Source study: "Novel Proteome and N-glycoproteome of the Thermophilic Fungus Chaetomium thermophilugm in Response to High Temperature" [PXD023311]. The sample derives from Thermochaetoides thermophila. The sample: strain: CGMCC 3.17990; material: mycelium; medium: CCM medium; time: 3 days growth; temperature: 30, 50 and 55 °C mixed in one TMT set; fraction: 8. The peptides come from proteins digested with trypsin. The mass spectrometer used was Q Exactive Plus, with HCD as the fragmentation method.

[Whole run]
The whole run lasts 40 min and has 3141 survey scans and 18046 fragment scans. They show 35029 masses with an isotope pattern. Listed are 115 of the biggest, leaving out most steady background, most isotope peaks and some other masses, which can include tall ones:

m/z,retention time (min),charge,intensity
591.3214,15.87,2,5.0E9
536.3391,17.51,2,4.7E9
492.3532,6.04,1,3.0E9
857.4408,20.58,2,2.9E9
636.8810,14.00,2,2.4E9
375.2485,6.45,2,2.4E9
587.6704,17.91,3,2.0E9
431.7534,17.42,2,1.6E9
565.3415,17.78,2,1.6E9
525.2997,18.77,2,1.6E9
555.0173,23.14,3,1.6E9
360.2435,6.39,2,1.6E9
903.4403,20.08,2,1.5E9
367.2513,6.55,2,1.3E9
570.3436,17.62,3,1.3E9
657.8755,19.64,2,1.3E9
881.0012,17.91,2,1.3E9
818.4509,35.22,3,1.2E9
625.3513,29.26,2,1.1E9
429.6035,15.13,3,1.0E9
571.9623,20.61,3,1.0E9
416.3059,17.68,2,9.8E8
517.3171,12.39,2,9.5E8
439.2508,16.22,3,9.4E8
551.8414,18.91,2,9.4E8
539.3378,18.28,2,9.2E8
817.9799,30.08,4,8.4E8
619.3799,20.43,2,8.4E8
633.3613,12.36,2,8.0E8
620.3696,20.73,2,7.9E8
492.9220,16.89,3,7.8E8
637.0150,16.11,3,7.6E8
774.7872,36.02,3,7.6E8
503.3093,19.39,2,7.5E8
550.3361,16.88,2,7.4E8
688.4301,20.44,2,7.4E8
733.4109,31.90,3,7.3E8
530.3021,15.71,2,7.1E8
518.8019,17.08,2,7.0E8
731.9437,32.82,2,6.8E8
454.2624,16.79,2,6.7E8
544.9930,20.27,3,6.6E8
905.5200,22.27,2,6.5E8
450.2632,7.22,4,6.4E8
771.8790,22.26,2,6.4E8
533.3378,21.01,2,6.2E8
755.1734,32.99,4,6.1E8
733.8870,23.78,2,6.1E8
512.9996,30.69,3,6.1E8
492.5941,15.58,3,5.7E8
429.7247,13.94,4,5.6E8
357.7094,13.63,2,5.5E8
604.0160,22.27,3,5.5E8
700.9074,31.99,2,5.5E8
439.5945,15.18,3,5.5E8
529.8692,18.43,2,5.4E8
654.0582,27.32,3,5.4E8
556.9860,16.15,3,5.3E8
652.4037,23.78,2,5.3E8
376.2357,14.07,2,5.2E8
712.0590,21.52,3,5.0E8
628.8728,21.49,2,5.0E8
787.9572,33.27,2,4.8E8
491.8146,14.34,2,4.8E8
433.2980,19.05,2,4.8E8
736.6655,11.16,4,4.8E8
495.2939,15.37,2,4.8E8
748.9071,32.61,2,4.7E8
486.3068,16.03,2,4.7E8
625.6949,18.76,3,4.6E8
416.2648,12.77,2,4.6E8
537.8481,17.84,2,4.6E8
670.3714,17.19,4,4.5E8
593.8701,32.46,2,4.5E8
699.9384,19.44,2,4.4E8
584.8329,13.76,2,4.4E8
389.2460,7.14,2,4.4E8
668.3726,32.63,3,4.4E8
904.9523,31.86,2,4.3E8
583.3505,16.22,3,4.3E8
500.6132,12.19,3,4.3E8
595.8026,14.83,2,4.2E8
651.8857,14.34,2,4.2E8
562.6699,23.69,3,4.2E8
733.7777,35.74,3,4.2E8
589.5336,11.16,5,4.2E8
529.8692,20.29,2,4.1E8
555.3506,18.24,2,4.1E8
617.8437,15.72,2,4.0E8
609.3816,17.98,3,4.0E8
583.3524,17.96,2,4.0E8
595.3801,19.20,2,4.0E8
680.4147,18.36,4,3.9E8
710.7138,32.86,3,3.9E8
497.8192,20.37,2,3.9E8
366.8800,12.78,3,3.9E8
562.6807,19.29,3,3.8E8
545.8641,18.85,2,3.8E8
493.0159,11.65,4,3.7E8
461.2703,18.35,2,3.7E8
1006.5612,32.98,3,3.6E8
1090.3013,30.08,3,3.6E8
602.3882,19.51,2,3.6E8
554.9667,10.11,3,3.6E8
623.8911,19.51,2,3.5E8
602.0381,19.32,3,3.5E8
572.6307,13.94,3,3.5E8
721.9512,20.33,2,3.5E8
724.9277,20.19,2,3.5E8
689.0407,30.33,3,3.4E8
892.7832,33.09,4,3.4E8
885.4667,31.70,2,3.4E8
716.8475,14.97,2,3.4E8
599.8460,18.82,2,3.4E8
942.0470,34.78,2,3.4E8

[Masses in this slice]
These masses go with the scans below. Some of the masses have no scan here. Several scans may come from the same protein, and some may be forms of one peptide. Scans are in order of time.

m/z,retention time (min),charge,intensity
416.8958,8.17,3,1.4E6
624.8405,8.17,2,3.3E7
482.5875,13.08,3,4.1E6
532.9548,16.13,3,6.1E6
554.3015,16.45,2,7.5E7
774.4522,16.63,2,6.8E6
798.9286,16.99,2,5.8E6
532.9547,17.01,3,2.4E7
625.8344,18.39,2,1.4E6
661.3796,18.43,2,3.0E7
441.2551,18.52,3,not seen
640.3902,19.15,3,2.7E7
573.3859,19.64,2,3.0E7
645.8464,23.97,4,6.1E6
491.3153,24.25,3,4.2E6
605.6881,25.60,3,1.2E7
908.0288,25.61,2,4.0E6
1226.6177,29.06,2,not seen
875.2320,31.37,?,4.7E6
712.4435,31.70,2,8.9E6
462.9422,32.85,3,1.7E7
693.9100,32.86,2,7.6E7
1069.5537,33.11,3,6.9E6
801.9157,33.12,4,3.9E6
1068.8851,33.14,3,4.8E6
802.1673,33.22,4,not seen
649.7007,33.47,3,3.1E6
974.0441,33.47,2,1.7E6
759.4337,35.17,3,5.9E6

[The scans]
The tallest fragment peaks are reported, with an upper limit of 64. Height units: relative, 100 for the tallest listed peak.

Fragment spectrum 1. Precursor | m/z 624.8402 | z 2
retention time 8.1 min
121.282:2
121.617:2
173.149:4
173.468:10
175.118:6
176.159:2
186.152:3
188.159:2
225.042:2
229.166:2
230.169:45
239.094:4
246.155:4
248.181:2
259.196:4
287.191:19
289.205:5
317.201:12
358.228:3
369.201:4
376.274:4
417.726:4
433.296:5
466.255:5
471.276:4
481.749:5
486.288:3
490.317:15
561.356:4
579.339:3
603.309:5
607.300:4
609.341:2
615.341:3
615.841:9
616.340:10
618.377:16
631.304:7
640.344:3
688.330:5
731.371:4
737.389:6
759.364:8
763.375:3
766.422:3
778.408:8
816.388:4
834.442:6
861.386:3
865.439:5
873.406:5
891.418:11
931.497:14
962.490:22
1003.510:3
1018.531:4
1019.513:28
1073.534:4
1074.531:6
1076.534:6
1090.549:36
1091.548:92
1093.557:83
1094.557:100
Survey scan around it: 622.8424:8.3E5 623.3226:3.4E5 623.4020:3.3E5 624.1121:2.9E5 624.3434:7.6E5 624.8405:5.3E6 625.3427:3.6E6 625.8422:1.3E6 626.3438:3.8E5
Peak assignments:
| m/z | ion |
|---|---|
| 376.27 | y1 |
| 433.30 | y2 |
| 490.32 | y3 |
| 561.36 | y4 |
| 618.38 | y5 |
| 778.41 | y6 |
| 865.44 | y7 |
| 962.49 | y8 |
| 481.75 | y8++ |
| 287.19 | b1 |
| 471.28 | b3 |
| 631.30 | b4 |
| 688.33 | b5 |
| 759.36 | b6 |
| 816.39 | b7 |
| 873.41 | b8 |
| 259.20 | a1 |
| 603.31 | a4 |
| 731.37 | a6 |
| 615.84 | precursor-H2O++ |
| 230.17 | tag ion |
| 616.34 | precursor-H2O++ M+1 |
First choice: (tmt)-GPSC(cam)GAGGK(tmt)
Reliability: 99%
Runners-up: none found
Source protein: Proteasome subunit alpha type (CTHT_0059300, G0SD84, Chaetomium thermophilum)
Probable second peptide in the scan: (tmt)-SPPPPPPSSR (2+, m/z 624.35): y1 175.12, y6 640.34, y7 737.39, y8 834.44, y9 931.50

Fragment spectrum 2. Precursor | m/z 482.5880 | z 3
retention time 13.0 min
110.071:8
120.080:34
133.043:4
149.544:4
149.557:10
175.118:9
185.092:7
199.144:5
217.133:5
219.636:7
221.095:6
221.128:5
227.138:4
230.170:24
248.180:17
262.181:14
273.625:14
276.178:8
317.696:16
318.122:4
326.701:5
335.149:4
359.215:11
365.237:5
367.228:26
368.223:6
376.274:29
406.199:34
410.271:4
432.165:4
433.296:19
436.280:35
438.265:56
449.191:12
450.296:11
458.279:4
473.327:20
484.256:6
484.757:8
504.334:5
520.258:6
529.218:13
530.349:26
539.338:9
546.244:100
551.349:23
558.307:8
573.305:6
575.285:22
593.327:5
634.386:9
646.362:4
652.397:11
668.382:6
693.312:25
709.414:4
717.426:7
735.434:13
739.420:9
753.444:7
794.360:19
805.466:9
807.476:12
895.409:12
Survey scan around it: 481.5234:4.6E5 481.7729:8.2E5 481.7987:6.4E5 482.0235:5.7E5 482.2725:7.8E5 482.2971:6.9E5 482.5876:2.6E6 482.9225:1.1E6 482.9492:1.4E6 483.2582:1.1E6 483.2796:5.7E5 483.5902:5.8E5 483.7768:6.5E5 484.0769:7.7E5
Peak assignments:
| m/z | ion |
|---|---|
| 175.12 | y1 |
| 335.15 | y2 |
| 449.19 | y3 |
| 546.24 | y4 |
| 273.63 | y4++ |
| 693.31 | y5 |
| 794.36 | y6 |
| 895.41 | y7 |
| 367.23 | b1 |
| 438.27 | b2 |
| 219.64 | b2++ |
| 551.35 | b3 |
| 276.18 | b3++ |
| 652.40 | b4 |
| 326.70 | b4++ |
| 753.44 | b5 |
| 318.12 | y2-NH3 |
| 432.17 | y3-NH3 |
| 529.22 | y4-NH3 |
| 634.39 | b4-H2O |
| 317.70 | b4-H2O++ |
| 735.43 | b5-H2O |
| 368.22 | b5-H2O++ |
| 410.27 | a2 |
| 110.07 | immonium H |
| 120.08 | immonium F |
| 133.04 | immonium C(cam) |
| 230.17 | tag ion |
First choice: (tmt)-HALTTFPNC(cam)R
Reliability: 99%
Runners-up: none found
Source protein: Alpha-1,2-galactosyltransferase-like protein (CTHT_0007880, G0RZW6, Chaetomium thermophilum)

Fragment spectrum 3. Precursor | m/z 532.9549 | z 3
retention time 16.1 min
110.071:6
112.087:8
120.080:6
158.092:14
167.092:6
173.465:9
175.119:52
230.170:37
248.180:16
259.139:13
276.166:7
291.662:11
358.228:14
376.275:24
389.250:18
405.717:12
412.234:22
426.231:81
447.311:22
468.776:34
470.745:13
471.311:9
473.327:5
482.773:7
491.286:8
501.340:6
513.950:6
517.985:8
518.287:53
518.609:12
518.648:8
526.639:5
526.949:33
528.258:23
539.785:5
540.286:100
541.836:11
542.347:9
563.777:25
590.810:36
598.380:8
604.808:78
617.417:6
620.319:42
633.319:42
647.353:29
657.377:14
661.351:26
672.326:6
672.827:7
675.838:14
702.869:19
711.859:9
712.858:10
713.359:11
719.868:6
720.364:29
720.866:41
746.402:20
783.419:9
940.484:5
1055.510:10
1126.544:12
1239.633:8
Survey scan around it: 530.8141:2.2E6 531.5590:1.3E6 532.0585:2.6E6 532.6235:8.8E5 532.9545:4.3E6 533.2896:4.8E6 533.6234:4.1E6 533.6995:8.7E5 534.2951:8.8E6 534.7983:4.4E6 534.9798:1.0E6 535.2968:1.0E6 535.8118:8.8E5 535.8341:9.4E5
Peak assignments:
| m/z | ion |
|---|---|
| 175.12 | y1 |
| 276.17 | y2 |
| 389.25 | y3 |
| 518.29 | y4 |
| 633.32 | y5 |
| 746.40 | y6 |
| 940.48 | y7 |
| 470.75 | y7++ |
| 1055.51 | y8 |
| 528.26 | y8++ |
| 1126.54 | y9 |
| 563.78 | y9++ |
| 1239.63 | y10 |
| 620.32 | y10++ |
| 358.23 | b1 |
| 471.31 | b2 |
| 542.35 | b3 |
| 657.38 | b4 |
| 426.23 | b5++ |
| 482.77 | b6++ |
| 540.29 | b7++ |
| 604.81 | b8++ |
| 661.35 | b9++ |
| 158.09 | y1-NH3 |
| 259.14 | y2-NH3 |
| 702.87 | b10-H2O++ |
| 526.95 | precursor-H2O+++ |
| 110.07 | immonium H |
| 112.09 | immonium R-NH3 |
| 230.17 | tag ion |
First choice: (tmt)-QLADH(cam)IDEITR
Reliability: 90%
Runners-up: none found
Source protein: ATPase inhibitor, mitochondrial (CTHT_0054400, G0SBQ4, Chaetomium thermophilum)

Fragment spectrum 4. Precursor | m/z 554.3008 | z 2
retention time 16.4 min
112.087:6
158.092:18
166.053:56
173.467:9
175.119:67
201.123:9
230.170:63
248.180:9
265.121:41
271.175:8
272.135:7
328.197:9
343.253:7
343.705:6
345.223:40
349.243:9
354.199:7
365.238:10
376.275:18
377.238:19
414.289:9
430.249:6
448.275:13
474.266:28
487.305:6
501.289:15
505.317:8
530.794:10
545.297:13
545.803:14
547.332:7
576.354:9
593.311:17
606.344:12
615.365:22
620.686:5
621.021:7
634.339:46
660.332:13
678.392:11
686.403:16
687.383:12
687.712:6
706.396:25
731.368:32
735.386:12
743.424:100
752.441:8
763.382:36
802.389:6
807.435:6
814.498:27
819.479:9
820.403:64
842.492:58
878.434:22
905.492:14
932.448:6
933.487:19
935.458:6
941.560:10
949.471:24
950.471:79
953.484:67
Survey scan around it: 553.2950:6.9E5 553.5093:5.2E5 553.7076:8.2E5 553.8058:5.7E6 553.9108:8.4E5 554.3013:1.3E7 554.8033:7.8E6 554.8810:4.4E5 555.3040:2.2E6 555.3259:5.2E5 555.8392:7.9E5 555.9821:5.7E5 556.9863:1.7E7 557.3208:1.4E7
Peak assignments:
| m/z | ion |
|---|---|
| 175.12 | y1 |
| 345.22 | y3 |
| 474.27 | y4 |
| 660.33 | y6 |
| 731.37 | y7 |
| 377.24 | b1 |
| 448.28 | b2 |
| 634.34 | b4 |
| 763.38 | b5 |
| 820.40 | b6 |
| 933.49 | b7 |
| 158.09 | y1-NH3 |
| 271.18 | y2-NH3 |
| 328.20 | y3-NH3 |
| 802.39 | b6-H2O |
| 349.24 | a1 |
| 606.34 | a4 |
| 735.39 | a5 |
| 905.49 | a7 |
| 545.30 | precursor-H2O++ |
| 112.09 | immonium R-NH3 |
| 230.17 | tag ion |
| 545.80 | precursor-H2O++ M+1 |
First choice: (tmt)-FAGEEGLR
Reliability: 99%
Runners-up: none found
Source protein: aldehyde dehydrogenase (NAD(+)) (CTHT_0012800, G0S195, Chaetomium thermophilum)
Probable second peptide in the scan: (tmt)-IASNAGVVM(ox) (2+, m/z 553.81): y1 166.05, y2 265.12, b2 414.29, b4 615.37, b5 686.40, b6 743.42, b7 842.49, b8 941.56

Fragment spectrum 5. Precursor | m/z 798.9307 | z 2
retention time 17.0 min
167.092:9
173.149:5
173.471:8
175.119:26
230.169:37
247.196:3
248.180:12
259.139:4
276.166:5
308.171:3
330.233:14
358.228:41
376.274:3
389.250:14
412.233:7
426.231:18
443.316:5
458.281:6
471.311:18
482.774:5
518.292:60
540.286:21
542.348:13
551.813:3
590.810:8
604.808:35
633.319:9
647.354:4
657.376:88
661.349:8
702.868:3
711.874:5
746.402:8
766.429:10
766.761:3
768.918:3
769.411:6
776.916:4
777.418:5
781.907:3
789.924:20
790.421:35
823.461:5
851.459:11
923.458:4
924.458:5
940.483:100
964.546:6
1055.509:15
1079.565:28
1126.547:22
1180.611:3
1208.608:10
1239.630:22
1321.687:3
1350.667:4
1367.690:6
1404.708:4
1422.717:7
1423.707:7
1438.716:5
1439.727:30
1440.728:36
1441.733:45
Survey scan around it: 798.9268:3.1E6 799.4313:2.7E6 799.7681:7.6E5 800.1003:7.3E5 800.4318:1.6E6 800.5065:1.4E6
Same neutral mass as scan 3, in a different charge state. Recurring here: that scan's y3, y4, y5, y6, y7, y8, y9 and y10.
Peak assignments:
| m/z | ion |
|---|---|
| 175.12 | y1 |
| 276.17 | y2 |
| 389.25 | y3 |
| 518.29 | y4 |
| 633.32 | y5 |
| 746.40 | y6 |
| 940.48 | y7 |
| 1055.51 | y8 |
| 1126.55 | y9 |
| 1239.63 | y10 |
| 358.23 | b1 |
| 471.31 | b2 |
| 542.35 | b3 |
| 657.38 | b4 |
| 851.46 | b5 |
| 426.23 | b5++ |
| 964.55 | b6 |
| 482.77 | b6++ |
| 1079.57 | b7 |
| 540.29 | b7++ |
| 1208.61 | b8 |
| 604.81 | b8++ |
| 1321.69 | b9 |
| 661.35 | b9++ |
| 711.87 | b10++ |
| 259.14 | y2-NH3 |
| 923.46 | y7-NH3 |
| 702.87 | b10-H2O++ |
| 330.23 | a1 |
| 443.32 | a2 |
| 823.46 | a5 |
| 1180.61 | a8 |
| 789.92 | precursor-H2O++ |
| 790.42 | precursor-NH3++ |
| 308.17 | int(H(cam)I) |
| 230.17 | tag ion |
| 924.46 | y7-NH3 M+1 |
First choice: (tmt)-QLADH(cam)IDEITR
Reliability: 90%
Runners-up: none found
Source protein: ATPase inhibitor, mitochondrial (CTHT_0054400, G0SBQ4, Chaetomium thermophilum)

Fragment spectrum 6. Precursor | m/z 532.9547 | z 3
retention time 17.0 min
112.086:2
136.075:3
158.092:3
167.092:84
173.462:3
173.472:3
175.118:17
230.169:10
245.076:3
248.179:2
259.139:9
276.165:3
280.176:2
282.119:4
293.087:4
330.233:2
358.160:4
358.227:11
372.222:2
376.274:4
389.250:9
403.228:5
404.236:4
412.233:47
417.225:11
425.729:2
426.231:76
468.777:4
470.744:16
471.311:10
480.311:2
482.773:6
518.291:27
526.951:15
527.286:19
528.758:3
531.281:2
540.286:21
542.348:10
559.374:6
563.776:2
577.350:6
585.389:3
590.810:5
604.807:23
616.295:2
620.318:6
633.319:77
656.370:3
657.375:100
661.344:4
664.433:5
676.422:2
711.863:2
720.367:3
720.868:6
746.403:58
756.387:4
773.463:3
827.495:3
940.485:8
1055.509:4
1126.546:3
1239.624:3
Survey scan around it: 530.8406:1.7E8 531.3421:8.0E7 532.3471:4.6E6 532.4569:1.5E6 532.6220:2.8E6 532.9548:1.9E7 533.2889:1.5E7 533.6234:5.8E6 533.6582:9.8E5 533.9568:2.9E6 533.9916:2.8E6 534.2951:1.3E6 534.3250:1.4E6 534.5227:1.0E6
Same precursor as scan 3. Recurring here: scan 3's y6, y7, y7++, y8, y9, y9++, y10 and y10++.
Peak assignments:
| m/z | ion |
|---|---|
| 175.12 | y1 |
| 276.17 | y2 |
| 389.25 | y3 |
| 518.29 | y4 |
| 633.32 | y5 |
| 746.40 | y6 |
| 940.49 | y7 |
| 470.74 | y7++ |
| 1055.51 | y8 |
| 1126.55 | y9 |
| 563.78 | y9++ |
| 1239.62 | y10 |
| 620.32 | y10++ |
| 358.23 | b1 |
| 471.31 | b2 |
| 542.35 | b3 |
| 657.38 | b4 |
| 426.23 | b5++ |
| 482.77 | b6++ |
| 540.29 | b7++ |
| 604.81 | b8++ |
| 661.34 | b9++ |
| 158.09 | y1-NH3 |
| 259.14 | y2-NH3 |
| 372.22 | y3-NH3 |
| 616.30 | y5-NH3 |
| 417.23 | b5-H2O++ |
| 531.28 | b7-H2O++ |
| 330.23 | a1 |
| 526.95 | precursor-H2O+++ |
| 245.08 | int(DE) |
| 358.16 | int(IDE) |
| 112.09 | immonium R-NH3 |
| 230.17 | tag ion |
| 527.29 | precursor-H2O+++ M+1 |
First choice: (tmt)-QLADH(cam)IDEITR
Reliability: 90%
Runners-up: none found
Source protein: ATPase inhibitor, mitochondrial (CTHT_0054400, G0SBQ4, Chaetomium thermophilum)

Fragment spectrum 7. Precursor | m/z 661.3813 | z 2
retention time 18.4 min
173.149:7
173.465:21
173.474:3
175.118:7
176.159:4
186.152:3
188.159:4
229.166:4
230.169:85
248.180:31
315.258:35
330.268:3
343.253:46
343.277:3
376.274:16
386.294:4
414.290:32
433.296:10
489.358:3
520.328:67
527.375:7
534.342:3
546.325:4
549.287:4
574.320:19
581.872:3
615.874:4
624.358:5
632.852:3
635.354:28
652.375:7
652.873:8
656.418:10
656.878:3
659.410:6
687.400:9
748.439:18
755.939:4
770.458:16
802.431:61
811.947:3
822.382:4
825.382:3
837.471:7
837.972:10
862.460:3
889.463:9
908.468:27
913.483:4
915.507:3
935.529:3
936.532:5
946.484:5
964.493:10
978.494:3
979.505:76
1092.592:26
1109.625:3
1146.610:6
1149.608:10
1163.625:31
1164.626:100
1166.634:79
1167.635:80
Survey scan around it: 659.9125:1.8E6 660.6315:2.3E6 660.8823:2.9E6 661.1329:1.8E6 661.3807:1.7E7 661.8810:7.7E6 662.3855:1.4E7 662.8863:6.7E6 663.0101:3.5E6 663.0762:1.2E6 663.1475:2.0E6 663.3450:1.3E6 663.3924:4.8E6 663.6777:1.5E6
Peak assignments:
| m/z | ion |
|---|---|
| 376.27 | y1 |
| 433.30 | y2 |
| 520.33 | y3 |
| 635.35 | y4 |
| 748.44 | y5 |
| 908.47 | y6 |
| 979.51 | y7 |
| 343.25 | b1 |
| 414.29 | b2 |
| 574.32 | b3 |
| 687.40 | b4 |
| 802.43 | b5 |
| 889.46 | b6 |
| 946.48 | b7 |
| 315.26 | a1 |
| 386.29 | a2 |
| 546.33 | a3 |
| 659.41 | a4 |
| 652.38 | precursor-H2O++ |
| 230.17 | tag ion |
| 652.87 | precursor-H2O++ M+1 |
First choice: (tmt)-IAC(cam)LDSGK(tmt)
Reliability: 99%
Runners-up: none found
Source protein: aldehyde dehydrogenase (NAD(+)) (CTHT_0012800, G0S195, Chaetomium thermophilum)

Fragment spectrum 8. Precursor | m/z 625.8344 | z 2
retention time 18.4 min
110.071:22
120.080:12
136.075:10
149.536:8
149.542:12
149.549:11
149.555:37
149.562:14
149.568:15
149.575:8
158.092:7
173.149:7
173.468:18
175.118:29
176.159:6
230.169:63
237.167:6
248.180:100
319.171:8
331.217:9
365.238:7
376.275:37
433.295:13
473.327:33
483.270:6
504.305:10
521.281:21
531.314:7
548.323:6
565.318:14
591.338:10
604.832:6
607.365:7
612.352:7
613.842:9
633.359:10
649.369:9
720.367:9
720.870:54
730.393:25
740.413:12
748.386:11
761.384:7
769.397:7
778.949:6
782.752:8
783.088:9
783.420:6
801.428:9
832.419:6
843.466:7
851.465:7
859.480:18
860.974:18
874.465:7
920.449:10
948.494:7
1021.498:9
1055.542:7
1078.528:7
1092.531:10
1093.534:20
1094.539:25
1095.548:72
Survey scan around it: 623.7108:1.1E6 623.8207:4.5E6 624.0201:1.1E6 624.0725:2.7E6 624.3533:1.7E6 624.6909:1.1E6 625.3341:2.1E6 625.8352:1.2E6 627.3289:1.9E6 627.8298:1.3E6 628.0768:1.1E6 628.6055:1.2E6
Peak assignments:
| m/z | ion |
|---|---|
| 175.12 | y1 |
| 521.28 | y4 |
| 920.45 | y9 |
| 331.22 | b1 |
| 730.39 | b6 |
| 801.43 | b7 |
| 948.49 | b8 |
| 158.09 | y1-NH3 |
| 783.42 | b7-H2O |
| 120.08 | immonium F |
| 230.17 | tag ion |
First choice: (tmt)-TGGLGDAFQR
Reliability: 90%
Runners-up: none found
Source protein: ATPase inhibitor, mitochondrial (CTHT_0054400, G0SBQ4, Chaetomium thermophilum)

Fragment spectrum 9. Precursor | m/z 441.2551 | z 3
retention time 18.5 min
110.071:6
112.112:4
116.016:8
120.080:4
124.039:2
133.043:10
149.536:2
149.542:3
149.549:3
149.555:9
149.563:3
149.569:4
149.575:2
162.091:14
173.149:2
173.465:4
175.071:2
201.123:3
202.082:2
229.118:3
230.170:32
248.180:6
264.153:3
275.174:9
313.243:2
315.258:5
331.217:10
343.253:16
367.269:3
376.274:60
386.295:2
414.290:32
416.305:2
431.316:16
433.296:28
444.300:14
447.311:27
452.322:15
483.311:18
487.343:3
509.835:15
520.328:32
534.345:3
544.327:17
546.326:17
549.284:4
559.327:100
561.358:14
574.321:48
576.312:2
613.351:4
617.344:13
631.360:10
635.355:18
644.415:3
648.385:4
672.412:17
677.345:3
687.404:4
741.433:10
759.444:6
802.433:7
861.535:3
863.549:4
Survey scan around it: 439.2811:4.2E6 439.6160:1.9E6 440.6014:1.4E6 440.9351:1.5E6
The same neutral mass as scan 7, in a different charge state and at about the same time. The peaks in common include that scan's b2, b3, b4, b5, y1, y2, y3 and y4.
Peak assignments:
| m/z | ion |
|---|---|
| 376.27 | y1 |
| 433.30 | y2 |
| 520.33 | y3 |
| 635.36 | y4 |
| 343.25 | b1 |
| 414.29 | b2 |
| 574.32 | b3 |
| 687.40 | b4 |
| 802.43 | b5 |
| 617.34 | y4-H2O |
| 315.26 | a1 |
| 386.30 | a2 |
| 546.33 | a3 |
| 133.04 | immonium C(cam) |
| 230.17 | tag ion |
First choice: (tmt)-IAC(cam)LDSGK(tmt)
Reliability: 99%
Runners-up: none found
Source protein: aldehyde dehydrogenase (NAD(+)) (CTHT_0012800, G0S195, Chaetomium thermophilum)

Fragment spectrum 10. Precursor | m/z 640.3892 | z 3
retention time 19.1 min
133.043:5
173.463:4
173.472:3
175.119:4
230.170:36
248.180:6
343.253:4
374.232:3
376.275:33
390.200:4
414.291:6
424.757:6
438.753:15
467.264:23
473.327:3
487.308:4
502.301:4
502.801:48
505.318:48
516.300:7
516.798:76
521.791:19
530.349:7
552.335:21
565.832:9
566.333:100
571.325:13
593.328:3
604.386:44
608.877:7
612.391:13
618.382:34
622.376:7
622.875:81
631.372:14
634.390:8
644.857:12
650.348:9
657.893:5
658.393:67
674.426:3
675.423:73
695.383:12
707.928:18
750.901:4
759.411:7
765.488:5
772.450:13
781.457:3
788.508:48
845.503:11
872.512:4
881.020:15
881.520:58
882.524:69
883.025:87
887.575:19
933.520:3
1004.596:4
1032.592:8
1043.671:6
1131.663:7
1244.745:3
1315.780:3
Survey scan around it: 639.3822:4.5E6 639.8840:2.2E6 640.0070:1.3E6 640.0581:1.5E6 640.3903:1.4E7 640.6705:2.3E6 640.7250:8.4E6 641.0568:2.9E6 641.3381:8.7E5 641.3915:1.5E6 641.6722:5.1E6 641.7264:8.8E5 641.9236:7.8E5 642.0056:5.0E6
Peak assignments:
| m/z | ion |
|---|---|
| 376.28 | y1 |
| 505.32 | y2 |
| 604.39 | y3 |
| 675.42 | y4 |
| 788.51 | y5 |
| 887.58 | y6 |
| 1043.67 | y8 |
| 765.49 | y10++ |
| 390.20 | b1 |
| 374.23 | b2++ |
| 438.75 | b3++ |
| 933.52 | b4 |
| 467.26 | b4++ |
| 1032.59 | b5 |
| 516.80 | b5++ |
| 1131.66 | b6 |
| 566.33 | b6++ |
| 1244.75 | b7 |
| 622.88 | b7++ |
| 1315.78 | b8 |
| 658.39 | b8++ |
| 707.93 | b9++ |
| 772.45 | b10++ |
| 487.31 | y2-H2O |
| 1004.60 | a5 |
| 634.39 | precursor-H2O+++ |
| 133.04 | immonium C(cam) |
| 230.17 | tag ion |
First choice: (tmt)-C(cam)K(tmt)EGVVLAVEK(tmt)
Reliability: 99%
Runners-up: none found
Source protein: Proteasome subunit alpha type (CTHT_0059300, G0SD84, Chaetomium thermophilum)

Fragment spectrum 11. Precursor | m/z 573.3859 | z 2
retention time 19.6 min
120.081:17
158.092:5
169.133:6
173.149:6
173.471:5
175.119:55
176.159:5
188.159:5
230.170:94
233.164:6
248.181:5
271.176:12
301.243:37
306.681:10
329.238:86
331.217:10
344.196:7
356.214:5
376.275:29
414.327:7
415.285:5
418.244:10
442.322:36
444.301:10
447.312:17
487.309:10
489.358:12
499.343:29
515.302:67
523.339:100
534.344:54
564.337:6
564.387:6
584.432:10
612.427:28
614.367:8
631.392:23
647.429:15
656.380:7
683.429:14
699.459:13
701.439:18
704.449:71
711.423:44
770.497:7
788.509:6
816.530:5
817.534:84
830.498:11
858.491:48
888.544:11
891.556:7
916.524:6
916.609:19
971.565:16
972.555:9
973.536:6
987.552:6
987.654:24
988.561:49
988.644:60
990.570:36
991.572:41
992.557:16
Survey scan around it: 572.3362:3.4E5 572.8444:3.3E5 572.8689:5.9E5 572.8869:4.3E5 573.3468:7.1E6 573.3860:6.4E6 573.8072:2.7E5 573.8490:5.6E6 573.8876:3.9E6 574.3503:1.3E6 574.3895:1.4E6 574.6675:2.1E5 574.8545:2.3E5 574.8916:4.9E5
Peak assignments:
| m/z | ion |
|---|---|
| 376.28 | y1 |
| 447.31 | y2 |
| 534.34 | y3 |
| 647.43 | y4 |
| 704.45 | y5 |
| 817.53 | y6 |
| 329.24 | b1 |
| 442.32 | b2 |
| 499.34 | b3 |
| 612.43 | b4 |
| 699.46 | b5 |
| 770.50 | b6 |
| 301.24 | a1 |
| 414.33 | a2 |
| 584.43 | a4 |
| 230.17 | tag ion |
First choice: (tmt)-VIGISAK(tmt)
Reliability: 99%
Runners-up: none found
Source protein: nicotinamidase (CTHT_0055280, G0SBY9, Chaetomium thermophilum)

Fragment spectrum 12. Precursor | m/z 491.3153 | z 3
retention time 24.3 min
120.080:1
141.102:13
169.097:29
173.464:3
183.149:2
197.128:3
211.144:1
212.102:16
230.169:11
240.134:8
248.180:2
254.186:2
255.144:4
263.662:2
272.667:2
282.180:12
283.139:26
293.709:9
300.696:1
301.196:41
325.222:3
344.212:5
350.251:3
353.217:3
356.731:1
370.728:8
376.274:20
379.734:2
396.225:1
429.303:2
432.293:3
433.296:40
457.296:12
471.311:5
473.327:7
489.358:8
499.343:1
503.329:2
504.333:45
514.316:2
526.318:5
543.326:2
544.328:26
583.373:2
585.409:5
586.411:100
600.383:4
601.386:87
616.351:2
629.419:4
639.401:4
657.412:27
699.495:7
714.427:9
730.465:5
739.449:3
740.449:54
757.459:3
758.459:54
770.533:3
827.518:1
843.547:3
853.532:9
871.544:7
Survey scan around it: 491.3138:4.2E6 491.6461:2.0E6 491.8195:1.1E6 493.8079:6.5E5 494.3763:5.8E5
Peak assignments:
| m/z | ion |
|---|---|
| 376.27 | y1 |
| 433.30 | y2 |
| 504.33 | y3 |
| 601.39 | y4 |
| 301.20 | y4++ |
| 344.21 | b1 |
| 457.30 | b2 |
| 544.33 | b3 |
| 657.41 | b4 |
| 758.46 | b5 |
| 871.54 | b6 |
| 583.37 | y4-H2O |
| 526.32 | b3-H2O |
| 639.40 | b4-H2O |
| 740.45 | b5-H2O |
| 853.53 | b6-H2O |
| 429.30 | a2 |
| 629.42 | a4 |
| 730.47 | a5 |
| 843.55 | a6 |
| 141.10 | int(PA-CO) |
| 169.10 | int(PA) |
| 183.15 | int(IP-CO) |
| 211.14 | int(IP) |
| 282.18 | int(IPA) |
| 230.17 | tag ion |
First choice: (tmt)-NLSLTIPAGK(tmt)
Reliability: 90%
Runners-up: none found
Source protein: Iron-sulfur clusters transporter ATM1, mitochondrial (CTHT_0050000, G0SBE6, Chaetomium thermophilum)

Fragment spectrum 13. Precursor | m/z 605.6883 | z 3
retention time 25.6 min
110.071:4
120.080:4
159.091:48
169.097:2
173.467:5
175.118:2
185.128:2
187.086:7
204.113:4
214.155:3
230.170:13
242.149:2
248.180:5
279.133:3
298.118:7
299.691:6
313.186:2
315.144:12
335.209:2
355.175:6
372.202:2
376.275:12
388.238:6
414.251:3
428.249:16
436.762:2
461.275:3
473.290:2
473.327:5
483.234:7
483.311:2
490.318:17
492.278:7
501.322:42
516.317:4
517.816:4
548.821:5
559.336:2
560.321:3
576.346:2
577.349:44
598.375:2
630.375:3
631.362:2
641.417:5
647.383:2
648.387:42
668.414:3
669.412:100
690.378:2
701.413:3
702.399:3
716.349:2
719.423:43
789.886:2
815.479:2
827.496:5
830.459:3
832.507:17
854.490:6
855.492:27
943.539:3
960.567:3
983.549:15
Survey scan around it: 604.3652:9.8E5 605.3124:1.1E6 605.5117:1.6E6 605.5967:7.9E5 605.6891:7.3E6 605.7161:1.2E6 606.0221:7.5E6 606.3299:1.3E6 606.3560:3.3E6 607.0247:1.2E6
Peak assignments:
| m/z | ion |
|---|---|
| 376.28 | y1 |
| 490.32 | y2 |
| 577.35 | y3 |
| 648.39 | y4 |
| 719.42 | y5 |
| 832.51 | y6 |
| 960.57 | y7 |
| 388.24 | b2 |
| 501.32 | b3 |
| 598.38 | b4 |
| 669.41 | b5 |
| 855.49 | b6 |
| 983.55 | b7 |
| 473.29 | y2-NH3 |
| 559.34 | y3-H2O |
| 560.32 | y3-NH3 |
| 630.38 | y4-H2O |
| 631.36 | y4-NH3 |
| 701.41 | y5-H2O |
| 702.40 | y5-NH3 |
| 815.48 | y6-NH3 |
| 943.54 | y7-NH3 |
| 483.31 | b3-H2O |
| 473.33 | a3 |
| 641.42 | a5 |
| 827.50 | a6 |
| 169.10 | int(PA) |
| 185.13 | int(LA) |
| 214.16 | int(QL-CO) |
| 242.15 | int(QL) |
| 313.19 | int(QLA) |
| 315.14 | int(WQ) |
| 355.18 | int(PAW) |
| 483.23 | int(PAWQ) |
| 159.09 | immonium W |
| 230.17 | tag ion |
First choice: (tmt)-ASIPAWQLAASNK(tmt)
Reliability: 99%
Runners-up: none found
Source protein: Peroxisomal membrane protein PEX14 (CTHT_0043690, G0S8W7, Chaetomium thermophilum)

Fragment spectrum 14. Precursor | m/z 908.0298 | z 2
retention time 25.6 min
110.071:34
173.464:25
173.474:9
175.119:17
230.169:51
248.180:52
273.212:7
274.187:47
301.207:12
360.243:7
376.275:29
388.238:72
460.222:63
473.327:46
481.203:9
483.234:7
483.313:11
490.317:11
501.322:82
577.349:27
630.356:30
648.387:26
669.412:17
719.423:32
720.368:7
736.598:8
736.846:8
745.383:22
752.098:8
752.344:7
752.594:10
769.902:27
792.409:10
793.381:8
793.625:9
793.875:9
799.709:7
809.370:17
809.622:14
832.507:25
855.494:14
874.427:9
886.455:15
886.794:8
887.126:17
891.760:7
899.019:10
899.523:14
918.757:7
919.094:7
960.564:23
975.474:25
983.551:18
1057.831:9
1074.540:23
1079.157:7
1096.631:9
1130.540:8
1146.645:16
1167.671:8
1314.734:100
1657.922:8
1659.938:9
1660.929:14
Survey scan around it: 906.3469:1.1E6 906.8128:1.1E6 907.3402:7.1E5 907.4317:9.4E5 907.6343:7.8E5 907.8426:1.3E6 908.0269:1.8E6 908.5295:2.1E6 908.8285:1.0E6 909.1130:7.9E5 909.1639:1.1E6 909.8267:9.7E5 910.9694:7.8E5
The same neutral mass as scan 13, at another charge and at about the same time. Shared peaks include that scan's b7, y1, y2, y3, y4, y5, y6 and y7.
Peak assignments:
| m/z | ion |
|---|---|
| 376.28 | y1 |
| 490.32 | y2 |
| 577.35 | y3 |
| 648.39 | y4 |
| 719.42 | y5 |
| 832.51 | y6 |
| 960.56 | y7 |
| 1146.65 | y8 |
| 1314.73 | y10 |
| 301.21 | b1 |
| 388.24 | b2 |
| 501.32 | b3 |
| 669.41 | b5 |
| 855.49 | b6 |
| 983.55 | b7 |
| 1096.63 | b8 |
| 1167.67 | b9 |
| 483.31 | b3-H2O |
| 273.21 | a1 |
| 360.24 | a2 |
| 473.33 | a3 |
| 899.02 | precursor-H2O++ |
| 899.52 | precursor-NH3++ |
| 483.23 | int(PAWQ) |
| 230.17 | tag ion |
First choice: (tmt)-ASIPAWQLAASNK(tmt)
Reliability: 99%
Runners-up: none found
Source protein: Peroxisomal membrane protein PEX14 (CTHT_0043690, G0S8W7, Chaetomium thermophilum)

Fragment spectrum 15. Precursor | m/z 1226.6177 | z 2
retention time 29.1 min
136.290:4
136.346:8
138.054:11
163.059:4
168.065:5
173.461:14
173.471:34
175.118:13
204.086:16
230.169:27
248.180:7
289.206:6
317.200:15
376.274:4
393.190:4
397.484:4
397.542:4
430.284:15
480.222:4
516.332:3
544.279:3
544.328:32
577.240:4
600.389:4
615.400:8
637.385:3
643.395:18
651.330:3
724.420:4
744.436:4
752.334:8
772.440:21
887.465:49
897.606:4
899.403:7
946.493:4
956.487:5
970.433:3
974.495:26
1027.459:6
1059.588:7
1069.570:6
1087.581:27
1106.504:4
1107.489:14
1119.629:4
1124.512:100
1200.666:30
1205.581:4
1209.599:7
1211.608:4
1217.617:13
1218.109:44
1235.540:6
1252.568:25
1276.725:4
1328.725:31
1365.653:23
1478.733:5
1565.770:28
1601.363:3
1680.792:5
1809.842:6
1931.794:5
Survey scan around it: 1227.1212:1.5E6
Peak assignments:
| m/z | ion |
|---|---|
| 175.12 | y1 |
| 393.19 | y3 |
| 480.22 | y4 |
| 752.33 | y7 |
| 899.40 | y8 |
| 970.43 | y9 |
| 1027.46 | y10 |
| 1124.51 | y11 |
| 1252.57 | y12 |
| 1365.65 | y13 |
| 1478.73 | y14 |
| 1565.77 | y15 |
| 1680.79 | y16 |
| 1809.84 | y17 |
| 317.20 | b1 |
| 430.28 | b2 |
| 544.33 | b3 |
| 643.40 | b4 |
| 772.44 | b5 |
| 887.47 | b6 |
| 974.50 | b7 |
| 1087.58 | b8 |
| 1200.67 | b9 |
| 1328.73 | b10 |
| 577.24 | y5-NH3 |
| 1106.50 | y11-H2O |
| 1107.49 | y11-NH3 |
| 1235.54 | y12-NH3 |
| 956.49 | b7-H2O |
| 1069.57 | b8-H2O |
| 289.21 | a1 |
| 516.33 | a3 |
| 615.40 | a4 |
| 1059.59 | a8 |
| 1217.62 | precursor-H2O++ |
| 1218.11 | precursor-NH3++ |
| 230.17 | tag ion |
First choice: (tmt)-SLNVEDSILQPGAFSANSSMR
Reliability: 99%
Runners-up: none found
Source protein: Nucleoporin NUP145 (NUP145, G0SAK3, Chaetomium thermophilum)

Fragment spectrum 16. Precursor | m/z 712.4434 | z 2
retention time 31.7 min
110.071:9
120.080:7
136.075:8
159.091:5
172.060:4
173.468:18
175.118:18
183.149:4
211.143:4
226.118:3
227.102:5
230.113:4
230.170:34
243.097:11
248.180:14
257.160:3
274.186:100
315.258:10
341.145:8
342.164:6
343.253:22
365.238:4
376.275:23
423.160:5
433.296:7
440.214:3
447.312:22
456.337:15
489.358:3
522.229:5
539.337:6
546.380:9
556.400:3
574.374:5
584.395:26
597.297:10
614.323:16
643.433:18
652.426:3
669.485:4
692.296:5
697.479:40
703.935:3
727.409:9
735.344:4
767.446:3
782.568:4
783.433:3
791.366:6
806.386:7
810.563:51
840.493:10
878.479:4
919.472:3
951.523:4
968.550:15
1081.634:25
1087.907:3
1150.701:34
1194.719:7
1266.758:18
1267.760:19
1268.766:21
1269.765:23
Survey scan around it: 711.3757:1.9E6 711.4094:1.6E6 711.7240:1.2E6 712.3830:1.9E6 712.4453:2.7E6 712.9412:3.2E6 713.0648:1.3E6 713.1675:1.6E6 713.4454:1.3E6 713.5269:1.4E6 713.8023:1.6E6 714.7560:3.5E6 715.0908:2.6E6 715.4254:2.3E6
Peak assignments:
| m/z | ion |
|---|---|
| 175.12 | y1 |
| 274.19 | y2 |
| 614.32 | y5 |
| 727.41 | y6 |
| 840.49 | y7 |
| 968.55 | y8 |
| 1081.63 | y9 |
| 343.25 | b1 |
| 456.34 | b2 |
| 584.40 | b3 |
| 697.48 | b4 |
| 810.56 | b5 |
| 1150.70 | b8 |
| 257.16 | y2-NH3 |
| 597.30 | y5-NH3 |
| 951.52 | y8-NH3 |
| 315.26 | a1 |
| 556.40 | a3 |
| 669.49 | a4 |
| 782.57 | a5 |
| 703.94 | precursor-NH3++ |
| 183.15 | int(LP-CO) |
| 211.14 | int(LP) |
| 226.12 | int(PQ) |
| 341.15 | int(PQD) |
| 440.21 | int(PQDV) |
| 230.17 | tag ion |
First choice: (tmt)-LLQLLPQDVR
Reliability: 99%
Runners-up: none found
Source protein: Nucleoporin NUP145 (NUP145, G0SAK3, Chaetomium thermophilum)

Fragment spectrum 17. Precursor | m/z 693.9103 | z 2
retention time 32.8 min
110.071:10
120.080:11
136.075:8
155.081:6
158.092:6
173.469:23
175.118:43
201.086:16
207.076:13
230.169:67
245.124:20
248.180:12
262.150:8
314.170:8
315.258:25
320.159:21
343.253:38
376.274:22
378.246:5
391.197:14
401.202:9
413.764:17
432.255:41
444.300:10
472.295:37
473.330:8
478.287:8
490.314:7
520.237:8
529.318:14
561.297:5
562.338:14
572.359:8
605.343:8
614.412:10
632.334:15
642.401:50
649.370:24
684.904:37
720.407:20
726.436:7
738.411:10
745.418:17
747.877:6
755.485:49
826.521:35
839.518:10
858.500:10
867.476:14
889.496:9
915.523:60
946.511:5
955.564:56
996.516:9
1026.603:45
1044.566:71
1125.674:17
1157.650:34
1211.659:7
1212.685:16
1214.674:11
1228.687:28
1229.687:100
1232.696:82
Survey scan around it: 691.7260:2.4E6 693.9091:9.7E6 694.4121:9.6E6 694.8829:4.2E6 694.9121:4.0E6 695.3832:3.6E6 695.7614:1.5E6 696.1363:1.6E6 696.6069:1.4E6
Peak assignments:
| m/z | ion |
|---|---|
| 175.12 | y1 |
| 262.15 | y2 |
| 432.26 | y4 |
| 561.30 | y5 |
| 632.33 | y6 |
| 745.42 | y7 |
| 858.50 | y8 |
| 915.52 | y9 |
| 1044.57 | y10 |
| 343.25 | b1 |
| 472.30 | b2 |
| 529.32 | b3 |
| 642.40 | b4 |
| 755.49 | b5 |
| 826.52 | b6 |
| 955.56 | b7 |
| 1026.60 | b8 |
| 1125.67 | b9 |
| 158.09 | y1-NH3 |
| 245.12 | y2-NH3 |
| 315.26 | a1 |
| 444.30 | a2 |
| 684.90 | precursor-H2O++ |
| 201.09 | int(AE) |
| 314.17 | int(IAE) |
| 230.17 | tag ion |
First choice: (tmt)-LEGLIAEAVSR
Reliability: 99%
Runners-up: none found
Source protein: aldehyde dehydrogenase (NAD(+)) (CTHT_0012800, G0S195, Chaetomium thermophilum)

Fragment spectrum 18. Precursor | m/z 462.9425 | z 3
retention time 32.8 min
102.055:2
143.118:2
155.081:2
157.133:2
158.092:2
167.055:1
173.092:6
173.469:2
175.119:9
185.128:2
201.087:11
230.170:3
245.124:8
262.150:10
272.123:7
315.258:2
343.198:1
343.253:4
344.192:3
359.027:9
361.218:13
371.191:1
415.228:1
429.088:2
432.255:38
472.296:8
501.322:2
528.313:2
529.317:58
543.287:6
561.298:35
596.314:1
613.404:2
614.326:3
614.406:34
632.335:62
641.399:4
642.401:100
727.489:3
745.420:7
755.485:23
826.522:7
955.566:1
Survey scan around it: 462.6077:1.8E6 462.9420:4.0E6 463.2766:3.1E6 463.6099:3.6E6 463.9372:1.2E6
Same neutral mass as scan 17, in a different charge state and at about the same time. Shared peaks include scan 17's b6, b7, y1, y2, y4, y5, y6 and y7.
Peak assignments:
| m/z | ion |
|---|---|
| 175.12 | y1 |
| 262.15 | y2 |
| 361.22 | y3 |
| 432.26 | y4 |
| 561.30 | y5 |
| 632.34 | y6 |
| 745.42 | y7 |
| 343.25 | b1 |
| 472.30 | b2 |
| 529.32 | b3 |
| 642.40 | b4 |
| 755.49 | b5 |
| 826.52 | b6 |
| 955.57 | b7 |
| 158.09 | y1-NH3 |
| 245.12 | y2-NH3 |
| 344.19 | y3-NH3 |
| 415.23 | y4-NH3 |
| 543.29 | y5-H2O |
| 614.33 | y6-H2O |
| 315.26 | a1 |
| 501.32 | a3 |
| 614.41 | a4 |
| 727.49 | a5 |
| 157.13 | int(IA-CO) |
| 173.09 | int(AE-CO) |
| 185.13 | int(IA) |
| 201.09 | int(AE) |
| 272.12 | int(AEA) |
| 371.19 | int(AEAV) |
| 102.06 | immonium E |
| 230.17 | tag ion |
First choice: (tmt)-LEGLIAEAVSR
Reliability: 99%
Runners-up: none found
Source protein: aldehyde dehydrogenase (NAD(+)) (CTHT_0012800, G0S195, Chaetomium thermophilum)

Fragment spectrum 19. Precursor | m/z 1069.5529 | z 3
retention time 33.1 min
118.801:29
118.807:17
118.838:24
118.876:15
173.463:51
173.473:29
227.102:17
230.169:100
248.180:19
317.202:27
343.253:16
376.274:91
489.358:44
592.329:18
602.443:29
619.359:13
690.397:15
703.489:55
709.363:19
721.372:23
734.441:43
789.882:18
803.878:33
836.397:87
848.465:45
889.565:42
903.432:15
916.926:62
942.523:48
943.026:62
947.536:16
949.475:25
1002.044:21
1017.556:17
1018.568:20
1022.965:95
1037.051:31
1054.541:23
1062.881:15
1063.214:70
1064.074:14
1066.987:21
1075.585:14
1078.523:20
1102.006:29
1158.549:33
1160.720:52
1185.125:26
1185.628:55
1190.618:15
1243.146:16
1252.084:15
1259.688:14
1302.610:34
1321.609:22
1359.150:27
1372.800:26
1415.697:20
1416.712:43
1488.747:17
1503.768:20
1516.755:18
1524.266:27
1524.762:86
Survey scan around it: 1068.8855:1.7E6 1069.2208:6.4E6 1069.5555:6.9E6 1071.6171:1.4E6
Peak assignments:
| m/z | ion |
|---|---|
| 376.27 | y1 |
| 489.36 | y2 |
| 602.44 | y3 |
| 703.49 | y4 |
| 889.57 | y5 |
| 1160.72 | y8 |
| 1372.80 | y10 |
| 942.52 | y14++ |
| 1064.07 | y16++ |
| 1185.13 | y18++ |
| 317.20 | b1 |
| 592.33 | b3 |
| 721.37 | b4 |
| 836.40 | b5 |
| 949.48 | b6 |
| 1078.52 | b7 |
| 1321.61 | b9 |
| 803.88 | b11++ |
| 916.93 | b13++ |
| 1022.97 | b15++ |
| 1102.01 | b17++ |
| 1158.55 | b18++ |
| 1062.88 | precursor-H2O+++ |
| 1063.21 | precursor-NH3+++ |
| 227.10 | int(EP) |
| 230.17 | tag ion |
| 943.03 | y14++ M+1 |
| 1185.63 | y18++ M+1 |
First choice: (tmt)-SFQEDIEQDREPEPDSALWTLLK(tmt) picked at isotope +2
Reliability: 99%
Runners-up: none found
Source protein: Nucleoporin NUP145 (NUP145, G0SAK3, Chaetomium thermophilum)

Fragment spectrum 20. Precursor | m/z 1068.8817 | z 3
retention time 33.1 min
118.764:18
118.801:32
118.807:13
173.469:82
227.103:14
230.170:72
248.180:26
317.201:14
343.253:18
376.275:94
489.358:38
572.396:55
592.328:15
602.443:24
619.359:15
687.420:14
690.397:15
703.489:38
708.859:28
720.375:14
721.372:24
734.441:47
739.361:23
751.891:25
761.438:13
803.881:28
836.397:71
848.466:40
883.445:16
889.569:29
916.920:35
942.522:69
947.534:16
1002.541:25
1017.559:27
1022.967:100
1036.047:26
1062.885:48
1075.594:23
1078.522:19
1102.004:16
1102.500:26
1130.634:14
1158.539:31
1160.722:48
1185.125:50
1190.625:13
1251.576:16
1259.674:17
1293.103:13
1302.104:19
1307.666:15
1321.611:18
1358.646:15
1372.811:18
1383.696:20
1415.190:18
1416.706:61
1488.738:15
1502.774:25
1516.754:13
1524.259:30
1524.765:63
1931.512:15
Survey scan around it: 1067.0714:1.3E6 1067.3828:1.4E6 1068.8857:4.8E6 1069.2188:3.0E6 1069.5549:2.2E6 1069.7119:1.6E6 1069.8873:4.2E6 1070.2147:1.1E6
Peak assignments:
| m/z | ion |
|---|---|
| 376.28 | y1 |
| 489.36 | y2 |
| 602.44 | y3 |
| 703.49 | y4 |
| 889.57 | y5 |
| 1160.72 | y8 |
| 1372.81 | y10 |
| 942.52 | y14++ |
| 1185.13 | y18++ |
| 317.20 | b1 |
| 592.33 | b3 |
| 721.37 | b4 |
| 836.40 | b5 |
| 1078.52 | b7 |
| 1321.61 | b9 |
| 739.36 | b10++ |
| 803.88 | b11++ |
| 916.92 | b13++ |
| 1022.97 | b15++ |
| 1102.00 | b17++ |
| 1158.54 | b18++ |
| 1251.58 | b19++ |
| 1302.10 | b20++ |
| 1358.65 | b21++ |
| 1415.19 | b22++ |
| 1293.10 | b20-H2O++ |
| 1062.89 | precursor-H2O+++ |
| 227.10 | int(EP) |
| 230.17 | tag ion |
| 1102.50 | b17++ M+1 |
First choice: (tmt)-SFQEDIEQDREPEPDSALWTLLK(tmt)
Reliability: 99%
Runners-up: none found
Source protein: Nucleoporin NUP145 (NUP145, G0SAK3, Chaetomium thermophilum)

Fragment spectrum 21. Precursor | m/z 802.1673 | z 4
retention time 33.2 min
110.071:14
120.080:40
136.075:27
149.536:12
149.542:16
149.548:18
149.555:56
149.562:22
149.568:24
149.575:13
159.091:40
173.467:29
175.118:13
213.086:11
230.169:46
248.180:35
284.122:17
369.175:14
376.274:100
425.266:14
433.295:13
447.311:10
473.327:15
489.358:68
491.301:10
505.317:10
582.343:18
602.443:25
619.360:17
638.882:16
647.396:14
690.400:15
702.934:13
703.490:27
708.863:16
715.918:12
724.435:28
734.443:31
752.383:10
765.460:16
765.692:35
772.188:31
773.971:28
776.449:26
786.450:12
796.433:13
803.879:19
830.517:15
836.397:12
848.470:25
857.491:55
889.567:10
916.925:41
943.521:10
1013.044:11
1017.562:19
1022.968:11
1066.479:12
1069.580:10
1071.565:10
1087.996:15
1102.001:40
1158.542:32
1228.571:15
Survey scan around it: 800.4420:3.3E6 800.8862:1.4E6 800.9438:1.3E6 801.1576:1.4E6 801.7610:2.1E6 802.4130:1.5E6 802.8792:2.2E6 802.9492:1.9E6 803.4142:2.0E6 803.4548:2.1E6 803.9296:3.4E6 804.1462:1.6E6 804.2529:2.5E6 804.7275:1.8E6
Peak assignments:
| m/z | ion |
|---|---|
| 376.27 | y1 |
| 489.36 | y2 |
| 602.44 | y3 |
| 703.49 | y4 |
| 889.57 | y5 |
| 836.40 | b5 |
| 803.88 | b11++ |
| 916.93 | b13++ |
| 1022.97 | b15++ |
| 1066.48 | b16++ |
| 1102.00 | b17++ |
| 1158.54 | b18++ |
| 120.08 | immonium F |
| 159.09 | immonium W |
| 230.17 | tag ion |
First choice: (tmt)-SFQEDIEQDREPEPDSALWTLLK(tmt) picked at isotope +1
Reliability: 99%
Runners-up: none found
Source protein: Nucleoporin NUP145 (NUP145, G0SAK3, Chaetomium thermophilum)

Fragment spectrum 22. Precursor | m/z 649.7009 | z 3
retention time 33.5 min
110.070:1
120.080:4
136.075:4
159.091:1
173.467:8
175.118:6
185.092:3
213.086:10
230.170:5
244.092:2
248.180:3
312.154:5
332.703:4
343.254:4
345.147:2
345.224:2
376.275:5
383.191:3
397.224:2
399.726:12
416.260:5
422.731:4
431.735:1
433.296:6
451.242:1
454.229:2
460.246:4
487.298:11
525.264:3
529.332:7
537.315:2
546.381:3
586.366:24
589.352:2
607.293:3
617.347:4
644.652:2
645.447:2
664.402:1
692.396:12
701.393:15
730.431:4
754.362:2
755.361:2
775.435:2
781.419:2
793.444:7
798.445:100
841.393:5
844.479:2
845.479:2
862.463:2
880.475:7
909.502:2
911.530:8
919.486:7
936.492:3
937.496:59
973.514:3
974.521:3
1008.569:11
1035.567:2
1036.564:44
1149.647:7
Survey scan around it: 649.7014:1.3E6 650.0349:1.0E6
Peak assignments:
| m/z | ion |
|---|---|
| 175.12 | y1 |
| 345.22 | y3 |
| 416.26 | y4 |
| 487.30 | y5 |
| 586.37 | y6 |
| 701.39 | y7 |
| 798.45 | y8 |
| 399.73 | y8++ |
| 911.53 | y9 |
| 343.25 | b1 |
| 529.33 | b2 |
| 692.40 | b3 |
| 793.44 | b4 |
| 880.48 | b5 |
| 937.50 | b6 |
| 1036.56 | b7 |
| 1149.65 | b8 |
| 781.42 | y8-NH3 |
| 775.44 | b4-H2O |
| 862.46 | b5-H2O |
| 919.49 | b6-H2O |
| 664.40 | a3 |
| 909.50 | a6 |
| 1008.57 | a7 |
| 185.09 | int(PD-CO) |
| 213.09 | int(PD) |
| 312.15 | int(PDV) |
| 383.19 | int(PDVA) |
| 454.23 | int(PDVAA) |
| 525.26 | int(PDVAAA) |
| 136.08 | immonium Y |
| 159.09 | immonium W |
| 230.17 | tag ion |
First choice: (tmt)-LWYTSGVIPDVAAAVR
Reliability: 99%
Runners-up: none found
Source protein: Nucleoporin NUP145 (NUP145, G0SAK3, Chaetomium thermophilum)

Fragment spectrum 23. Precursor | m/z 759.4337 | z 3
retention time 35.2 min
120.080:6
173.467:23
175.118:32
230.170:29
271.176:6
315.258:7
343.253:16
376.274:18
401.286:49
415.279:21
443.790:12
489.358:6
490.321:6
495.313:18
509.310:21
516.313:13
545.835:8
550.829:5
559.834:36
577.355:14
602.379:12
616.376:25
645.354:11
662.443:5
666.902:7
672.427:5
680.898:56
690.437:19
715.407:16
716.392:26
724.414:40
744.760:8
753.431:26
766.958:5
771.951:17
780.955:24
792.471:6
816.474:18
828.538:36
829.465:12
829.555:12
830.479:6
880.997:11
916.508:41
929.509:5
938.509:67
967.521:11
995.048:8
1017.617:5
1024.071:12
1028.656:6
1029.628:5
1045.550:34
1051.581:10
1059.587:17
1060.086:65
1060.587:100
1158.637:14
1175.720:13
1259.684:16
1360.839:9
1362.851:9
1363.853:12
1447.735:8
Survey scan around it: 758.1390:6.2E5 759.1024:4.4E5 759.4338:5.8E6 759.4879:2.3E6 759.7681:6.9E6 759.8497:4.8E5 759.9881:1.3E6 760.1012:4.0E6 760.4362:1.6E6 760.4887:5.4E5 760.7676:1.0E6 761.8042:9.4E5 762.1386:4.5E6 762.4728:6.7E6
Peak assignments:
| m/z | ion |
|---|---|
| 175.12 | y1 |
| 401.29 | y3 |
| 516.31 | y4 |
| 645.35 | y5 |
| 716.39 | y6 |
| 916.51 | y8 |
| 1045.55 | y9 |
| 1158.64 | y10 |
| 1259.68 | y11 |
| 1447.74 | y13 |
| 967.52 | y15++ |
| 343.25 | b1 |
| 829.56 | b3 |
| 415.28 | b3++ |
| 443.79 | b4++ |
| 1017.62 | b5 |
| 509.31 | b5++ |
| 559.83 | b6++ |
| 616.38 | b7++ |
| 680.90 | b8++ |
| 724.41 | b9++ |
| 780.96 | b10++ |
| 816.47 | b11++ |
| 881.00 | b12++ |
| 938.51 | b13++ |
| 995.05 | b14++ |
| 271.18 | y2-NH3 |
| 550.83 | b6-H2O++ |
| 715.41 | b9-H2O++ |
| 771.95 | b10-H2O++ |
| 929.51 | b13-H2O++ |
| 315.26 | a1 |
| 753.43 | precursor-H2O+++ |
| 230.17 | tag ion |
First choice: (tmt)-LK(tmt)EGMTLESLAEDLLR
Reliability: 99%
Runners-up: none found
Source protein: DUF676 domain-containing protein (CTHT_0042740, G0SAL8, Chaetomium thermophilum)
Probable second peptide in the scan: (tmt)-LFSLPELLK(tmt) (2+, m/z 759.49): y1 376.27, y2 489.36, b2 490.32, b3 577.36, b4 690.44, y5 828.54, y7 1028.66, y8 1175.72

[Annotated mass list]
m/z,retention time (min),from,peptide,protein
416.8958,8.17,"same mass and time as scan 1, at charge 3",(tmt)-GPSC(cam)GAGGK(tmt),Proteasome subunit alpha type (G0SD84)
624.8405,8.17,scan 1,(tmt)-GPSC(cam)GAGGK(tmt),Proteasome subunit alpha type (G0SD84)
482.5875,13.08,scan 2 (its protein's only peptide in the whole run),(tmt)-HALTTFPNC(cam)R,"Alpha-1,2-galactosyltransferase-like protein (G0RZW6) (rests on one peptide)"
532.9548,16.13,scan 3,(tmt)-QLADH(cam)IDEITR,"ATPase inhibitor, mitochondrial (G0SBQ4)"
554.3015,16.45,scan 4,(tmt)-FAGEEGLR,aldehyde dehydrogenase (NAD(+)) (G0S195)
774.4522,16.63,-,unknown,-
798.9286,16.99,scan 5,(tmt)-QLADH(cam)IDEITR,"ATPase inhibitor, mitochondrial (G0SBQ4)"
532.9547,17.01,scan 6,(tmt)-QLADH(cam)IDEITR,"ATPase inhibitor, mitochondrial (G0SBQ4)"
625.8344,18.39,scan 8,(tmt)-TGGLGDAFQR,"ATPase inhibitor, mitochondrial (G0SBQ4)"
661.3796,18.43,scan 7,(tmt)-IAC(cam)LDSGK(tmt),aldehyde dehydrogenase (NAD(+)) (G0S195)
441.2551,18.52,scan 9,(tmt)-IAC(cam)LDSGK(tmt),aldehyde dehydrogenase (NAD(+)) (G0S195)
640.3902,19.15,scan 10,(tmt)-C(cam)K(tmt)EGVVLAVEK(tmt),Proteasome subunit alpha type (G0SD84)
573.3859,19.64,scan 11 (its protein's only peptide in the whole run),(tmt)-VIGISAK(tmt),nicotinamidase (G0SBY9) (rests on one peptide)
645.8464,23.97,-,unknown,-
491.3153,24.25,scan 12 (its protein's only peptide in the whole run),(tmt)-NLSLTIPAGK(tmt),"Iron-sulfur clusters transporter ATM1, mitochondrial (G0SBE6) (rests on one peptide)"
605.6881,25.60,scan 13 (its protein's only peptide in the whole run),(tmt)-ASIPAWQLAASNK(tmt),Peroxisomal membrane protein PEX14 (G0S8W7) (rests on one peptide)
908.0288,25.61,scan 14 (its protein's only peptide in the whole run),(tmt)-ASIPAWQLAASNK(tmt),Peroxisomal membrane protein PEX14 (G0S8W7) (rests on one peptide)
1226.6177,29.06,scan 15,(tmt)-SLNVEDSILQPGAFSANSSMR,NUP145
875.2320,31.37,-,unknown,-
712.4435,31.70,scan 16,(tmt)-LLQLLPQDVR,NUP145
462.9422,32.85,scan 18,(tmt)-LEGLIAEAVSR,aldehyde dehydrogenase (NAD(+)) (G0S195)
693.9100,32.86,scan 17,(tmt)-LEGLIAEAVSR,aldehyde dehydrogenase (NAD(+)) (G0S195)
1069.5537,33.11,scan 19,(tmt)-SFQEDIEQDREPEPDSALWTLLK(tmt) picked at isotope +2,NUP145
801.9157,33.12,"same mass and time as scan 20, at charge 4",(tmt)-SFQEDIEQDREPEPDSALWTLLK(tmt),NUP145
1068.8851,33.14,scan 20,(tmt)-SFQEDIEQDREPEPDSALWTLLK(tmt),NUP145
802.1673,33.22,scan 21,(tmt)-SFQEDIEQDREPEPDSALWTLLK(tmt) picked at isotope +1,NUP145
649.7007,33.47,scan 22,(tmt)-LWYTSGVIPDVAAAVR,NUP145
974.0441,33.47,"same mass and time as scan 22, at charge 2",(tmt)-LWYTSGVIPDVAAAVR,NUP145
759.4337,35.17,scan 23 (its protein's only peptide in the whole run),(tmt)-LK(tmt)EGMTLESLAEDLLR,DUF676 domain-containing protein (G0SAL8) (rests on one peptide)

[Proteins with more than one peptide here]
- Scans 1 and 10: 2 peptides of Proteasome subunit alpha type (CTHT_0059300, G0SD84, Chaetomium thermophilum). These scans cover residues 42-52 and 156-164 of its 295 residues.
- Scans 3, 5, 6 and 8: 2 peptides of ATPase inhibitor, mitochondrial (CTHT_0054400, G0SBQ4, Chaetomium thermophilum). These scans cover residues 38-47 and 81-91 of its 98 residues.
- Scans 4, 7, 9, 17 and 18: 3 peptides of aldehyde dehydrogenase (NAD(+)) (CTHT_0012800, G0S195, Chaetomium thermophilum). These scans cover residues 151-158, 404-414 and 535-542 of its 608 residues.
- Scans 15, 16, 19, 20, 21 and 22: 4 peptides of Nucleoporin NUP145 (NUP145, G0SAK3, Chaetomium thermophilum). These scans cover residues 702-722, 1485-1523 and 1772-1781 of its 1793 residues.